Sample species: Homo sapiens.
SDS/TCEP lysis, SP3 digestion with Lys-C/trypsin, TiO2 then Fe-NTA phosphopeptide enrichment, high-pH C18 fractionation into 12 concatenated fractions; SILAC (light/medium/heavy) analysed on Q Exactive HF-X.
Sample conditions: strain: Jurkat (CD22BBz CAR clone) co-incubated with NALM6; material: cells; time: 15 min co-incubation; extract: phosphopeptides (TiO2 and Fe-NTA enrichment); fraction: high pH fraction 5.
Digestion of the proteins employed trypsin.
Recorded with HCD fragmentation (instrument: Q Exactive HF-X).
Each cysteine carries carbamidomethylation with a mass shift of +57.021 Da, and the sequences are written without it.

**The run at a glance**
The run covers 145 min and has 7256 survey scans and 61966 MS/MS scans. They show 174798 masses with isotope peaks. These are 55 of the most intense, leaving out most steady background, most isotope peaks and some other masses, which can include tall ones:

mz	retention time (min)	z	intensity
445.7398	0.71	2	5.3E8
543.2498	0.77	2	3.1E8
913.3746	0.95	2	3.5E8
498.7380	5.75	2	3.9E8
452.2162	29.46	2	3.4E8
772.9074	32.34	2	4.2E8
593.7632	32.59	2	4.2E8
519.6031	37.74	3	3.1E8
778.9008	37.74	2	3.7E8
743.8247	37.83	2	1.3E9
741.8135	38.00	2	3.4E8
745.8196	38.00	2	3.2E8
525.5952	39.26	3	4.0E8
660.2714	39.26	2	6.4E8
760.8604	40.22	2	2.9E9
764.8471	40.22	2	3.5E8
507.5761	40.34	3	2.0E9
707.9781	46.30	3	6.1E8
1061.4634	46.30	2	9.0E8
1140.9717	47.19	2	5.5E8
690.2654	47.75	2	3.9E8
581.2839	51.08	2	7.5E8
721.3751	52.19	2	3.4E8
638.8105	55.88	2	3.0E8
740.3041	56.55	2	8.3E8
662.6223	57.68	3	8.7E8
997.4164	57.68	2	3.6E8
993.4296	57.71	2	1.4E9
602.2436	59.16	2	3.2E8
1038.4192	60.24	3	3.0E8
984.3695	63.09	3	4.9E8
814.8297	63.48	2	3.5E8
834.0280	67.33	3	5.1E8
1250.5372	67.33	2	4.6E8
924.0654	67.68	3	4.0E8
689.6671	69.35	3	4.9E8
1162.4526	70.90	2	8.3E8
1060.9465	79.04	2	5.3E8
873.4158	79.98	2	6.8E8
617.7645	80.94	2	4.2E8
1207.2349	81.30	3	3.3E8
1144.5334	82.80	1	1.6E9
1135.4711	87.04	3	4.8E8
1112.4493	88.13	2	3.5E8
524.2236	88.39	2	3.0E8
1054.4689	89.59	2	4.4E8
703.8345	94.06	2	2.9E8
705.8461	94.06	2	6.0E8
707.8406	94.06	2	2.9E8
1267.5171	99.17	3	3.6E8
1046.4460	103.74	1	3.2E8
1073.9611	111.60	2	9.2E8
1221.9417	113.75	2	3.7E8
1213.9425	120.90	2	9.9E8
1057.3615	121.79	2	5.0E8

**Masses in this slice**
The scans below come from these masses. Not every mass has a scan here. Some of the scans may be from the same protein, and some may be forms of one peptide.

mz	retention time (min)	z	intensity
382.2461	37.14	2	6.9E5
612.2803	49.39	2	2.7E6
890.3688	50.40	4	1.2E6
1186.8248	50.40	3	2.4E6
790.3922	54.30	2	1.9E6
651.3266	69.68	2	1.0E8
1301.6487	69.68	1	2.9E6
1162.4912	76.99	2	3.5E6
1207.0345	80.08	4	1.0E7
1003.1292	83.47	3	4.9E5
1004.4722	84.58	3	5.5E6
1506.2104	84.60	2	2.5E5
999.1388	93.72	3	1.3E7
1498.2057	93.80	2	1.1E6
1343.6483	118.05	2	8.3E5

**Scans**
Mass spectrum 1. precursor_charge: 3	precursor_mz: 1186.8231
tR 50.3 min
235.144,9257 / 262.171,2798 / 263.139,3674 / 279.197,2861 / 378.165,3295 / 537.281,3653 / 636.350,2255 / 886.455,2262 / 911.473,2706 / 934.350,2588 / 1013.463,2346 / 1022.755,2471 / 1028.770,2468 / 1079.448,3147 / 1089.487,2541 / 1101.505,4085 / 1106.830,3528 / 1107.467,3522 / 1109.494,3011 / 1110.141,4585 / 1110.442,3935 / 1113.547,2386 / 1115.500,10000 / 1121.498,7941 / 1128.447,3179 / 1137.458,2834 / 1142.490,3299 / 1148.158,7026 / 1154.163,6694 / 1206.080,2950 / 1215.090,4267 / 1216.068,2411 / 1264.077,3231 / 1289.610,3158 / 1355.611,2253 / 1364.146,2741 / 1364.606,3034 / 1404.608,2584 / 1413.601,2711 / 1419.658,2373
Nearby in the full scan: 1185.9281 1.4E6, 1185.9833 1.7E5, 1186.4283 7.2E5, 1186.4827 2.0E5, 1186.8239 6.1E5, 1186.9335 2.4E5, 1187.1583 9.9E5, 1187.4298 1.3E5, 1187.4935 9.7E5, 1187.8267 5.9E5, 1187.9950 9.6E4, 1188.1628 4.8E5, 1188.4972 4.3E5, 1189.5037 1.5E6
Sequences that fit:
- YVDEENS(ph)DGETS(ph)NHR(+6)LQETSSQSYVEEQK(+4)	50%
- YVDEENS(ph)DGET(ph)SNHR(+6)LQETSSQSYVEEQK(+4)	25%
- other	25%
The doubt is over which residue is modified.
Protein: Protein KRI1 homolog (KRI1, Q8N9T8), if the peptide is right
Peaks accounted for (best match):
235.144,9257 <a2> / 262.171,2798 <y2-17> / 263.139,3674 <b2> / 279.197,2861 <y2> / 378.165,3295 <b3> / 537.281,3653 <y4> / 636.350,2255 <y5> / 886.455,2262 <y7> / 911.473,2706 <y15^2> / 934.350,2588 <b8-98> / 1013.463,2346 <n/a> / 1022.755,2471 <n/a> / 1028.770,2468 <n/a> / 1079.448,3147 <n/a> / 1089.487,2541 <n/a> / 1101.505,4085 <n/a> / 1106.830,3528 <n/a> / 1107.467,3522 <n/a> / 1109.494,3011 <n/a> / 1110.141,4585 <n/a> / 1110.442,3935 <n/a> / 1113.547,2386 <n/a> / 1115.500,10000 <n/a> / 1121.498,7941 <n/a> / 1128.447,3179 <n/a> / 1137.458,2834 <n/a> / 1142.490,3299 <n/a> / 1148.158,7026 <n/a> / 1154.163,6694 <prec-98^3> / 1206.080,2950 <n/a> / 1215.090,4267 <y21-98^2> / 1216.068,2411 <n/a> / 1264.077,3231 <y21^2> / 1289.610,3158 <y11> / 1355.611,2253 <n/a> / 1364.146,2741 <n/a> / 1364.606,3034 <n/a> / 1404.608,2584 <n/a> / 1413.601,2711 <n/a> / 1419.658,2373 <n/a>

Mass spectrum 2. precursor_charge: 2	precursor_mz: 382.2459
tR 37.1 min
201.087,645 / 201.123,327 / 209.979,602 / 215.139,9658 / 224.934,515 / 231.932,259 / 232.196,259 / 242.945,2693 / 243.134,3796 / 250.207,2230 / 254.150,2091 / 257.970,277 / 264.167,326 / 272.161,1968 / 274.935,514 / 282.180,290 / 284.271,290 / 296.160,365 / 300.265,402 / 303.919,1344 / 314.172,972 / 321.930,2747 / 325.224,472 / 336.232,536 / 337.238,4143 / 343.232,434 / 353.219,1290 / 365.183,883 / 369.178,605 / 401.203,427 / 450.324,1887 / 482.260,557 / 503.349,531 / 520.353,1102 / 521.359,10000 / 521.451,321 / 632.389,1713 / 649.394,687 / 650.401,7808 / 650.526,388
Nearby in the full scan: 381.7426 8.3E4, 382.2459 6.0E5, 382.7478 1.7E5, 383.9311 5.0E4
Sequences that fit:
- LEALSVK(+4)	99%
Protein: Ran-specific GTPase-activating protein (RANBP1, P43487) (or a close relative)
Peaks accounted for:
201.087,645 <int(EA)> / 201.123,327 <int(LS)> / 209.979,602 <n/a> / 215.139,9658 <a2> / 224.934,515 <n/a> / 231.932,259 <n/a> / 232.196,259 <y2-18> / 242.945,2693 <n/a> / 243.134,3796 <b2> / 250.207,2230 <y2> / 254.150,2091 <int(ALS-18)> / 257.970,277 <n/a> / 264.167,326 <n/a> / 272.161,1968 <int(ALS)> / 274.935,514 <n/a> / 282.180,290 <n/a> / 284.271,290 <n/a> / 296.160,365 <b3-18> / 300.265,402 <n/a> / 303.919,1344 <n/a> / 314.172,972 <b3> / 321.930,2747 <n/a> / 325.224,472 <n/a> / 336.232,536 <n/a> / 337.238,4143 <y3> / 343.232,434 <n/a> / 353.219,1290 <n/a> / 365.183,883 <n/a> / 369.178,605 <n/a> / 401.203,427 <int(EALS)> / 450.324,1887 <y4> / 482.260,557 <n/a> / 503.349,531 <y5-18> / 520.353,1102 <n/a> / 521.359,10000 <y5> / 521.451,321 <n/a> / 632.389,1713 <y6-18> / 649.394,687 <n/a> / 650.401,7808 <y6> / 650.526,388 <n/a>

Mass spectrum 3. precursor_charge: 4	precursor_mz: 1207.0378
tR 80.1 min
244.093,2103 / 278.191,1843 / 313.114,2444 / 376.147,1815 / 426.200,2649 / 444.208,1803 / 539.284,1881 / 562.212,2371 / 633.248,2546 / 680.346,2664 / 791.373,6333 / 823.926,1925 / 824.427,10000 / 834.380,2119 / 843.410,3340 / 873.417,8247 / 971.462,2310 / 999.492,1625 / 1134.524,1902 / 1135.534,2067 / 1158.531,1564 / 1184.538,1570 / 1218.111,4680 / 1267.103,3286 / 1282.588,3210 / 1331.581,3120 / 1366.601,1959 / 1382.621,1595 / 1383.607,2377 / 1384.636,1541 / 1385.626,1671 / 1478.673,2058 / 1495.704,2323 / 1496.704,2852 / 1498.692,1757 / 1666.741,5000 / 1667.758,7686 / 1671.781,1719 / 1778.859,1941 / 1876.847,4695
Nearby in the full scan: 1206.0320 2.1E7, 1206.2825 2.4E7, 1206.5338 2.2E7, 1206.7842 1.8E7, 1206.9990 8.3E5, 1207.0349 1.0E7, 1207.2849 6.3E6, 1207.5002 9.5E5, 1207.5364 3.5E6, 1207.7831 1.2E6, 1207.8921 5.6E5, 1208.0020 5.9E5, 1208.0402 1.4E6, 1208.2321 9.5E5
Sequences that fit: unassigned

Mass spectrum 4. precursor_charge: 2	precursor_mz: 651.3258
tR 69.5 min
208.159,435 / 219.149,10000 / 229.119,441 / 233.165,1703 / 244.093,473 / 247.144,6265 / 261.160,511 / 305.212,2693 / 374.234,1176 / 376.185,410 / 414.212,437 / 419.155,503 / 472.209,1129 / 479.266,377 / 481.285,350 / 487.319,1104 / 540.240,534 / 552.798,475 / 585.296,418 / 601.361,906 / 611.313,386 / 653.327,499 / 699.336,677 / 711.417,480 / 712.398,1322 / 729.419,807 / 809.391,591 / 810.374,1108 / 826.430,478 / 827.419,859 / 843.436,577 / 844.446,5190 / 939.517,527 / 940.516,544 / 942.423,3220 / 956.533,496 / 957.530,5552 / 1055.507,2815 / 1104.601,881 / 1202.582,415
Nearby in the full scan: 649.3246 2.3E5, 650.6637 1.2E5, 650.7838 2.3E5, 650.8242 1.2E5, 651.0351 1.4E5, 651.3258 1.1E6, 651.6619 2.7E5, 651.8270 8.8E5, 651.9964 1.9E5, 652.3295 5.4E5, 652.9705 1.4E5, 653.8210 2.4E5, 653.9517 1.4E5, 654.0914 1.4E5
Sequences that fit:
- VFIDQNLS(ph)PGK(+4)	99%
Protein: Transcription factor Dp-1 (TFDP1, Q14186)
Peaks accounted for:
208.159,435 <y2> / 219.149,10000 <a2> / 229.119,441 <int(ID)> / 233.165,1703 <int(FI-28)> / 244.093,473 <int(DQ)> / 247.144,6265 <b2> / 261.160,511 <int(FI)> / 305.212,2693 <y3> / 374.234,1176 <y4-98> / 376.185,410 <int(FID)> / 414.212,437 <n/a> / 419.155,503 <n/a> / 472.209,1129 <y4> / 479.266,377 <y9-98^2> / 481.285,350 <n/a> / 487.319,1104 <y5-98> / 540.240,534 <n/a> / 552.798,475 <y10-98^2> / 585.296,418 <y5> / 601.361,906 <y6-98> / 611.313,386 <n/a> / 653.327,499 <n/a> / 699.336,677 <y6> / 711.417,480 <n/a> / 712.398,1322 <n/a> / 729.419,807 <y7-98> / 809.391,591 <y7-18> / 810.374,1108 <y7-17> / 826.430,478 <n/a> / 827.419,859 <n/a> / 843.436,577 <n/a> / 844.446,5190 <y8-98> / 939.517,527 <n/a> / 940.516,544 <n/a> / 942.423,3220 <y8> / 956.533,496 <n/a> / 957.530,5552 <y9-98> / 1055.507,2815 <y9> / 1104.601,881 <y10-98> / 1202.582,415 <y10>

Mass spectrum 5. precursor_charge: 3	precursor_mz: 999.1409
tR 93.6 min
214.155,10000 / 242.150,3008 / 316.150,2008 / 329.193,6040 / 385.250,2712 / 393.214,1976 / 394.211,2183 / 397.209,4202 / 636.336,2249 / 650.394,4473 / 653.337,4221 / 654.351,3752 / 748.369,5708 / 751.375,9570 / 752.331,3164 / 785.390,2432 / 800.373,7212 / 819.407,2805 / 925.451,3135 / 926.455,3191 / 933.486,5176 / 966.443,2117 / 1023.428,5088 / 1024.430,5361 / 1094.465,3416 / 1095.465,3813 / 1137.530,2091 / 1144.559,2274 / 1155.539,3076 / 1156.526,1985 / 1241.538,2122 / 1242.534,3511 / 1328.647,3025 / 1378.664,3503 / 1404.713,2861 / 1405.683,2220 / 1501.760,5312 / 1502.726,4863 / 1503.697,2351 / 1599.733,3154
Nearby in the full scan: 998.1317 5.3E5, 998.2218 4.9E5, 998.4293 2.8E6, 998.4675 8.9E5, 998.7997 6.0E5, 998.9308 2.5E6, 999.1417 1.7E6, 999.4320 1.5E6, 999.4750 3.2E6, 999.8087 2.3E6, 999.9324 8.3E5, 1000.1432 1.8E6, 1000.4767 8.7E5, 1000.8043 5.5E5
Sequences that fit:
- QLPALDGSLMGPESPPAQEEEAPVS(ph)PHK(+4)	60%
- other	40%
Protein: Protein KRI1 homolog (KRI1, Q8N9T8), if the peptide is right
Peaks accounted for:
214.155,10000 <a2> / 242.150,3008 <b2> / 316.150,2008 <n/a> / 329.193,6040 <n/a> / 385.250,2712 <y3> / 393.214,1976 <b4-17> / 394.211,2183 <int(PPAQ)> / 397.209,4202 <int(PALD)> / 636.336,2249 <n/a> / 650.394,4473 <y6-98> / 653.337,4221 <n/a> / 654.351,3752 <n/a> / 748.369,5708 <y6> / 751.375,9570 <n/a> / 752.331,3164 <n/a> / 785.390,2432 <n/a> / 800.373,7212 <y14^2> / 819.407,2805 <y7> / 925.451,3135 <n/a> / 926.455,3191 <n/a> / 933.486,5176 <n/a> / 966.443,2117 <n/a> / 1023.428,5088 <n/a> / 1024.430,5361 <n/a> / 1094.465,3416 <n/a> / 1095.465,3813 <n/a> / 1137.530,2091 <n/a> / 1144.559,2274 <n/a> / 1155.539,3076 <n/a> / 1156.526,1985 <n/a> / 1241.538,2122 <n/a> / 1242.534,3511 <n/a> / 1328.647,3025 <y26-98^2> / 1378.664,3503 <b14-18> / 1404.713,2861 <y13-98> / 1405.683,2220 <n/a> / 1501.760,5312 <y14-98> / 1502.726,4863 <n/a> / 1503.697,2351 <n/a> / 1599.733,3154 <y14>

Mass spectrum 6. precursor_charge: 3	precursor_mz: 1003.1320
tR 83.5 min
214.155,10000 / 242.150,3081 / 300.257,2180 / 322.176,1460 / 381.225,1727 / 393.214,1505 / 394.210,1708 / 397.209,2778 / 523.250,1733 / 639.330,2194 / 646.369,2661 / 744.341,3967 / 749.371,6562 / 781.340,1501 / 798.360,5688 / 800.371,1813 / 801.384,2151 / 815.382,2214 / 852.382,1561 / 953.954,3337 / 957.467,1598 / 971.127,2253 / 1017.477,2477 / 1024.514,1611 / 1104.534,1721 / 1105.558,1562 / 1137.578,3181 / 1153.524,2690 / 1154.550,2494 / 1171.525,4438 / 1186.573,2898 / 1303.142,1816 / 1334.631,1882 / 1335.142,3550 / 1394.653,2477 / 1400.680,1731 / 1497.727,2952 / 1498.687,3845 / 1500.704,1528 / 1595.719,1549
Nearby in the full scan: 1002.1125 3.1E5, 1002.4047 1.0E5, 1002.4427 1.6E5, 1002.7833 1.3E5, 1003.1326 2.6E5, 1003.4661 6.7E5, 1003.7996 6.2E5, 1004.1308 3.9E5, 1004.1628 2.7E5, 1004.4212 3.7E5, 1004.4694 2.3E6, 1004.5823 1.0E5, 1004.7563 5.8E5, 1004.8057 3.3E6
Sequences that fit:
- QLPALDGSLM(ox)GPESPPAQEEEAPVS(ph)PHK	90%
Protein: Protein KRI1 homolog (KRI1, Q8N9T8)
Peaks accounted for:
214.155,10000 <a2> / 242.150,3081 <b2> / 300.257,2180 <n/a> / 322.176,1460 <b3-17> / 381.225,1727 <y3> / 393.214,1505 <b4-17> / 394.210,1708 <int(PPAQ)> / 397.209,2778 <int(PALD)> / 523.250,1733 <int(PPAQE)> / 639.330,2194 <n/a> / 646.369,2661 <y6-98> / 744.341,3967 <y6> / 749.371,6562 <y14-98^2> / 781.340,1501 <n/a> / 798.360,5688 <y14^2> / 800.371,1813 <n/a> / 801.384,2151 <n/a> / 815.382,2214 <y7> / 852.382,1561 <n/a> / 953.954,3337 <n/a> / 957.467,1598 <n/a> / 971.127,2253 <n/a> / 1017.477,2477 <n/a> / 1024.514,1611 <b10-18> / 1104.534,1721 <y10-98> / 1105.558,1562 <n/a> / 1137.578,3181 <n/a> / 1153.524,2690 <n/a> / 1154.550,2494 <n/a> / 1171.525,4438 <n/a> / 1186.573,2898 <n/a> / 1303.142,1816 <n/a> / 1334.631,1882 <y26-98^2> / 1335.142,3550 <y26-98^2 iso1> / 1394.653,2477 <b14-18> / 1400.680,1731 <y13-98> / 1497.727,2952 <y14-98> / 1498.687,3845 <n/a> / 1500.704,1528 <n/a> / 1595.719,1549 <y14>

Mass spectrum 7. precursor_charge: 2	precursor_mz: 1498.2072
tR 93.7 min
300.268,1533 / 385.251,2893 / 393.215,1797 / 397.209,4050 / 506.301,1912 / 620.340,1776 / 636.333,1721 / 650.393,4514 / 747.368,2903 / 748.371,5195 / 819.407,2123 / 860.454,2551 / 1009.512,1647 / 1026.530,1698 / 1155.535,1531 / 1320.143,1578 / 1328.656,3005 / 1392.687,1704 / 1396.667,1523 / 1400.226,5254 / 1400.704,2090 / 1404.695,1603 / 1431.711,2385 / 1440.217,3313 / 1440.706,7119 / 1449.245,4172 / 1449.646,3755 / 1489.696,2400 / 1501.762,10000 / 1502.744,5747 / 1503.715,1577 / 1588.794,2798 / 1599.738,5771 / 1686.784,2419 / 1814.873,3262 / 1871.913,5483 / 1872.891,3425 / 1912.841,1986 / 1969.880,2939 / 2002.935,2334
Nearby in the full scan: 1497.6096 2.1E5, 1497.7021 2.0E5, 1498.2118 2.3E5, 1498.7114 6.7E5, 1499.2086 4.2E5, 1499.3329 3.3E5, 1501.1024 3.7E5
Sequences that fit:
- QLPALDGSLMGPESPPAQEEEAPVS(ph)PHK(+4)	90%
Protein: Protein KRI1 homolog (KRI1, Q8N9T8)
Peaks accounted for:
300.268,1533 <n/a> / 385.251,2893 <y3> / 393.215,1797 <b4-17> / 397.209,4050 <int(PALD)> / 506.301,1912 <b5-17> / 620.340,1776 <b6-18> / 636.333,1721 <n/a> / 650.393,4514 <y6-98> / 747.368,2903 <n/a> / 748.371,5195 <y6> / 819.407,2123 <y7> / 860.454,2551 <n/a> / 1009.512,1647 <b10-17> / 1026.530,1698 <b10> / 1155.535,1531 <n/a> / 1320.143,1578 <n/a> / 1328.656,3005 <y26-98^2> / 1392.687,1704 <n/a> / 1396.667,1523 <b14> / 1400.226,5254 <n/a> / 1400.704,2090 <n/a> / 1404.695,1603 <y13-98> / 1431.711,2385 <n/a> / 1440.217,3313 <n/a> / 1440.706,7119 <n/a> / 1449.245,4172 <n/a> / 1449.646,3755 <n/a> / 1489.696,2400 <prec-17^2> / 1501.762,10000 <y14-98> / 1502.744,5747 <n/a> / 1503.715,1577 <n/a> / 1588.794,2798 <y15-98> / 1599.738,5771 <y14> / 1686.784,2419 <y15> / 1814.873,3262 <y17-98> / 1871.913,5483 <y18-98> / 1872.891,3425 <n/a> / 1912.841,1986 <y17> / 1969.880,2939 <y18> / 2002.935,2334 <y19-98>

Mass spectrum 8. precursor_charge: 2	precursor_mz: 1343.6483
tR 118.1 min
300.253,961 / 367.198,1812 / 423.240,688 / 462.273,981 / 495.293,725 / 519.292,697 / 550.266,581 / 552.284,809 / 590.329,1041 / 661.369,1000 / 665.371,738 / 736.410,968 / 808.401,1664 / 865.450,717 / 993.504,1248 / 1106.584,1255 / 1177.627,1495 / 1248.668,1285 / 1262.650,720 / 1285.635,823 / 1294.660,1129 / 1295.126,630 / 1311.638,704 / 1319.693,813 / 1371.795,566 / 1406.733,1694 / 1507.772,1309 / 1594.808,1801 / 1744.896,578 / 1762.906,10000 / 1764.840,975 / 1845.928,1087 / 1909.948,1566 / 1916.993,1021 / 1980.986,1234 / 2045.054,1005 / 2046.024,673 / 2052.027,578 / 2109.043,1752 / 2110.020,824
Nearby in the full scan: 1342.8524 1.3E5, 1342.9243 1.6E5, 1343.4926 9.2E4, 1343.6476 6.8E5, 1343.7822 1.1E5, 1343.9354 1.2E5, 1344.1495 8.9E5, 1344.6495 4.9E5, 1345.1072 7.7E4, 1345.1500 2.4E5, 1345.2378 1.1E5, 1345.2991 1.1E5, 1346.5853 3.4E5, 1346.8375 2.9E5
Sequences that fit:
- PSS(ph)LLGAAM(ox)PASTSAAALQEALENAGR(+6)	60%
- PS(ph)SLLGAAM(ox)PASTSAAALQEALENAGR(+6)	40%
The doubt is over which residue is modified.
Protein: Nuclear pore complex protein Nup155 (NUP155, O75694)
Peaks accounted for (best match):
300.253,961 <n/a> / 367.198,1812 <b4-98> / 423.240,688 <y4> / 462.273,981 <n/a> / 495.293,725 <n/a> / 519.292,697 <n/a> / 550.266,581 <n/a> / 552.284,809 <y5> / 590.329,1041 <n/a> / 661.369,1000 <n/a> / 665.371,738 <y6> / 736.410,968 <y7> / 808.401,1664 <n/a> / 865.450,717 <y8> / 993.504,1248 <y9> / 1106.584,1255 <y10> / 1177.627,1495 <y11> / 1248.668,1285 <y12> / 1262.650,720 <n/a> / 1285.635,823 <n/a> / 1294.660,1129 <prec-98^2> / 1295.126,630 <y26^2> / 1311.638,704 <n/a> / 1319.693,813 <y13> / 1371.795,566 <n/a> / 1406.733,1694 <y14> / 1507.772,1309 <y15> / 1594.808,1801 <y16> / 1744.896,578 <y18-18> / 1762.906,10000 <y18> / 1764.840,975 <n/a> / 1845.928,1087 <n/a> / 1909.948,1566 <y19> / 1916.993,1021 <n/a> / 1980.986,1234 <y20> / 2045.054,1005 <n/a> / 2046.024,673 <n/a> / 2052.027,578 <y21> / 2109.043,1752 <y22> / 2110.020,824 <n/a>

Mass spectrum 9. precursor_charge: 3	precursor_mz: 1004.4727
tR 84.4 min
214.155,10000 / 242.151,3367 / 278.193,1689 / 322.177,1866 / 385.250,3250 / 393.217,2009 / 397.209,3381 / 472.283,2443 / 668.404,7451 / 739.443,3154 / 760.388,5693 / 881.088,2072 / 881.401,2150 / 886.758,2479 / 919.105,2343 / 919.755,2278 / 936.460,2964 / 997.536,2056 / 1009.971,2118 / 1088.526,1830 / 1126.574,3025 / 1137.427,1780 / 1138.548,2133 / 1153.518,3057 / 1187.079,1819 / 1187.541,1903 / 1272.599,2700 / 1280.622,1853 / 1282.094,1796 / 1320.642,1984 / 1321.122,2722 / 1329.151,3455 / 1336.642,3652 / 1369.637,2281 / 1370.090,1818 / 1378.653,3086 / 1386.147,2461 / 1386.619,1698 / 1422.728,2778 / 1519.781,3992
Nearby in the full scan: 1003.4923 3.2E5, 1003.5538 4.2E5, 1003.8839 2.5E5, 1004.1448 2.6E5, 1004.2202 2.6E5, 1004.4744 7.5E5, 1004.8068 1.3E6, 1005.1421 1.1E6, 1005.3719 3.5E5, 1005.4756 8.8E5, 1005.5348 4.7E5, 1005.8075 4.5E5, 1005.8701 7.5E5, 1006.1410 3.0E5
Sequences that fit:
- QLPALDGSLM(ox)GPES(ph)PPAQEEEAPVSPHK(+4)	90%
Protein: Protein KRI1 homolog (KRI1, Q8N9T8)
Peaks accounted for:
214.155,10000 <a2> / 242.151,3367 <b2> / 278.193,1689 <n/a> / 322.177,1866 <b3-17> / 385.250,3250 <y3> / 393.217,2009 <b4-17> / 397.209,3381 <int(PALD)> / 472.283,2443 <y4> / 668.404,7451 <y6> / 739.443,3154 <y7> / 760.388,5693 <y14^2> / 881.088,2072 <n/a> / 881.401,2150 <n/a> / 886.758,2479 <n/a> / 919.105,2343 <n/a> / 919.755,2278 <n/a> / 936.460,2964 <y18-98^2> / 997.536,2056 <y9> / 1009.971,2118 <y19-98^2> / 1088.526,1830 <n/a> / 1126.574,3025 <y10> / 1137.427,1780 <n/a> / 1138.548,2133 <y22-98^2> / 1153.518,3057 <n/a> / 1187.079,1819 <n/a> / 1187.541,1903 <y22^2> / 1272.599,2700 <n/a> / 1280.622,1853 <n/a> / 1282.094,1796 <n/a> / 1320.642,1984 <n/a> / 1321.122,2722 <n/a> / 1329.151,3455 <n/a> / 1336.642,3652 <y26-98^2> / 1369.637,2281 <n/a> / 1370.090,1818 <n/a> / 1378.653,3086 <n/a> / 1386.147,2461 <n/a> / 1386.619,1698 <n/a> / 1422.728,2778 <y13> / 1519.781,3992 <y14>

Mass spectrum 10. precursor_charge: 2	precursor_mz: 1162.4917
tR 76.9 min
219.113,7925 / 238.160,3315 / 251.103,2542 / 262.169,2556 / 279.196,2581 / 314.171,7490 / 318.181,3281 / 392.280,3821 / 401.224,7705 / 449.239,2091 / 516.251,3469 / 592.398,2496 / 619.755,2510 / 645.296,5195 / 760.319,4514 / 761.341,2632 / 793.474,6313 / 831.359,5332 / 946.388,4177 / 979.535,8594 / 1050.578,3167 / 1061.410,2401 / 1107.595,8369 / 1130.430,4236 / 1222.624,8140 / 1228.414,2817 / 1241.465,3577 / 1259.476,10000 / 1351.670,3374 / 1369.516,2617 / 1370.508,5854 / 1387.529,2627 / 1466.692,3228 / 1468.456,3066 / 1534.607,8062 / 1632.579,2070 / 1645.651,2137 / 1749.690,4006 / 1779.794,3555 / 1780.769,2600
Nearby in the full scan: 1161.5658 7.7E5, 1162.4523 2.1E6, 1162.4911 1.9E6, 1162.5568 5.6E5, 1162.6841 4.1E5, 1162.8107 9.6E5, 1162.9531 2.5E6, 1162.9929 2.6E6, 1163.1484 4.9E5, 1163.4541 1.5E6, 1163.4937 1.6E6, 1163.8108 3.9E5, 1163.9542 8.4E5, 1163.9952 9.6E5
Sequences that fit:
- AFVEDS(ph)EDEDGAGEGGSSLLQK(+4)	99%
Protein: Protein KRI1 homolog (KRI1, Q8N9T8)
Peaks accounted for:
219.113,7925 <b2> / 238.160,3315 <n/a> / 251.103,2542 <n/a> / 262.169,2556 <y2-17> / 279.196,2581 <y2> / 314.171,7490 <n/a> / 318.181,3281 <b3> / 392.280,3821 <y3> / 401.224,7705 <n/a> / 449.239,2091 <n/a> / 516.251,3469 <n/a> / 592.398,2496 <y5> / 619.755,2510 <n/a> / 645.296,5195 <n/a> / 760.319,4514 <b7-98> / 761.341,2632 <n/a> / 793.474,6313 <y8> / 831.359,5332 <n/a> / 946.388,4177 <n/a> / 979.535,8594 <y10> / 1050.578,3167 <y11> / 1061.410,2401 <n/a> / 1107.595,8369 <y12> / 1130.430,4236 <n/a> / 1222.624,8140 <y13> / 1228.414,2817 <n/a> / 1241.465,3577 <n/a> / 1259.476,10000 <n/a> / 1351.670,3374 <y14> / 1369.516,2617 <n/a> / 1370.508,5854 <n/a> / 1387.529,2627 <n/a> / 1466.692,3228 <y15> / 1468.456,3066 <n/a> / 1534.607,8062 <n/a> / 1632.579,2070 <n/a> / 1645.651,2137 <n/a> / 1749.690,4006 <n/a> / 1779.794,3555 <y18-98> / 1780.769,2600 <n/a>

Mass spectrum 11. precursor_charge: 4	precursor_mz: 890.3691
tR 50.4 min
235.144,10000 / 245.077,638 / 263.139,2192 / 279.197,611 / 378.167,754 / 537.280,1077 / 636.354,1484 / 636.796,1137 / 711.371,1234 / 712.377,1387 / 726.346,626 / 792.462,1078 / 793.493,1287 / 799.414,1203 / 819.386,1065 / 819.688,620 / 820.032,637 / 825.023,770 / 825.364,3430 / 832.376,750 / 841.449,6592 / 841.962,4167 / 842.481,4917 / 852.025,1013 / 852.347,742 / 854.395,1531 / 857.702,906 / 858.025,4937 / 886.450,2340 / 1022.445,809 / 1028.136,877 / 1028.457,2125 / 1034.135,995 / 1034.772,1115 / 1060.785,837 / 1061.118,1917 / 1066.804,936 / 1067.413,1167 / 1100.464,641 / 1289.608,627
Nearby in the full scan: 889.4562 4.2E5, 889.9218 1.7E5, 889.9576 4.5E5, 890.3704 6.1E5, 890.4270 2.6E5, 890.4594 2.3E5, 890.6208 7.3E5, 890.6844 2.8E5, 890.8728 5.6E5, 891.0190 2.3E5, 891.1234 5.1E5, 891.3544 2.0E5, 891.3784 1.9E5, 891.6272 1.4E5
Sequences that fit:
- YVDEENS(ph)DGETS(ph)NHR(+6)LQETSSQSYVEEQK(+4)	15%
- YVDEENS(ph)DGETSNHR(+6)LQETS(ph)SQSYVEEQK(+4)	10%
- YVDEENS(ph)DGETSNHR(+6)LQETSS(ph)QSYVEEQK(+4)	5%
- YVDEENSDGETS(ph)NHR(+6)LQETS(ph)SQSYVEEQK(+4)	5%
- other	65%
The doubt is over which residue is modified.
Protein: Protein KRI1 homolog (KRI1, Q8N9T8), if the peptide is right
Peaks accounted for (best match):
235.144,10000 <a2> / 245.077,638 <n/a> / 263.139,2192 <b2> / 279.197,611 <y2> / 378.167,754 <b3> / 537.280,1077 <y4> / 636.354,1484 <y5> / 636.796,1137 <y11-17^2> / 711.371,1234 <n/a> / 712.377,1387 <n/a> / 726.346,626 <n/a> / 792.462,1078 <n/a> / 793.493,1287 <n/a> / 799.414,1203 <y6> / 819.386,1065 <n/a> / 819.688,620 <n/a> / 820.032,637 <n/a> / 825.023,770 <n/a> / 825.364,3430 <n/a> / 832.376,750 <n/a> / 841.449,6592 <n/a> / 841.962,4167 <n/a> / 842.481,4917 <n/a> / 852.025,1013 <n/a> / 852.347,742 <n/a> / 854.395,1531 <n/a> / 857.702,906 <n/a> / 858.025,4937 <n/a> / 886.450,2340 <y7> / 1022.445,809 <n/a> / 1028.136,877 <n/a> / 1028.457,2125 <n/a> / 1034.135,995 <n/a> / 1034.772,1115 <n/a> / 1060.785,837 <n/a> / 1061.118,1917 <y26^3> / 1066.804,936 <n/a> / 1067.413,1167 <n/a> / 1100.464,641 <n/a> / 1289.608,627 <y11>

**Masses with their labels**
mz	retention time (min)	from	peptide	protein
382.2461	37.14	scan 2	LEALSVK(+4)	RANBP1 (or a close relative)
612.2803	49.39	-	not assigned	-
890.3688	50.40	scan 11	YVDEENS(ph)DGETS(ph)NHR(+6)LQETSSQSYVEEQK(+4) (only a guess)	KRI1, if the peptide is right
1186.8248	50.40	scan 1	YVDEENS(ph)DGETS(ph)NHR(+6)LQETSSQSYVEEQK(+4) (uncertain)	KRI1, if the peptide is right
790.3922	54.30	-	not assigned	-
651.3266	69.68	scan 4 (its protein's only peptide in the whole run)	VFIDQNLS(ph)PGK(+4)	TFDP1 (rests on one peptide)
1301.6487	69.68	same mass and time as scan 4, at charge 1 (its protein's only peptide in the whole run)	VFIDQNLS(ph)PGK(+4)	TFDP1 (rests on one peptide)
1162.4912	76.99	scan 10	AFVEDS(ph)EDEDGAGEGGSSLLQK(+4)	KRI1
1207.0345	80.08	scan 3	not assigned	-
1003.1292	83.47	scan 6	QLPALDGSLM(ox)GPESPPAQEEEAPVS(ph)PHK	KRI1
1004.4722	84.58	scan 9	QLPALDGSLM(ox)GPES(ph)PPAQEEEAPVSPHK(+4)	KRI1
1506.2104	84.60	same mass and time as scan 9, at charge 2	QLPALDGSLM(ox)GPES(ph)PPAQEEEAPVSPHK(+4)	KRI1
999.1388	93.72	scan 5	QLPALDGSLMGPESPPAQEEEAPVS(ph)PHK(+4) (uncertain)	KRI1, if the peptide is right
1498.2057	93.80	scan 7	QLPALDGSLMGPESPPAQEEEAPVS(ph)PHK(+4)	KRI1
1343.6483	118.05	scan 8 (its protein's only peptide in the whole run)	PSS(ph)LLGAAM(ox)PASTSAAALQEALENAGR(+6) (site uncertain)	NUP155 (rests on one peptide)

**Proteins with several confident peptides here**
- Scans 6, 7, 9 and 10: 2 peptides of Protein KRI1 homolog (KRI1, Q8N9T8). These scans cover residues 166-187 and 615-642 of its 703 residues. Scans 1, 5 and 11 may belong here too.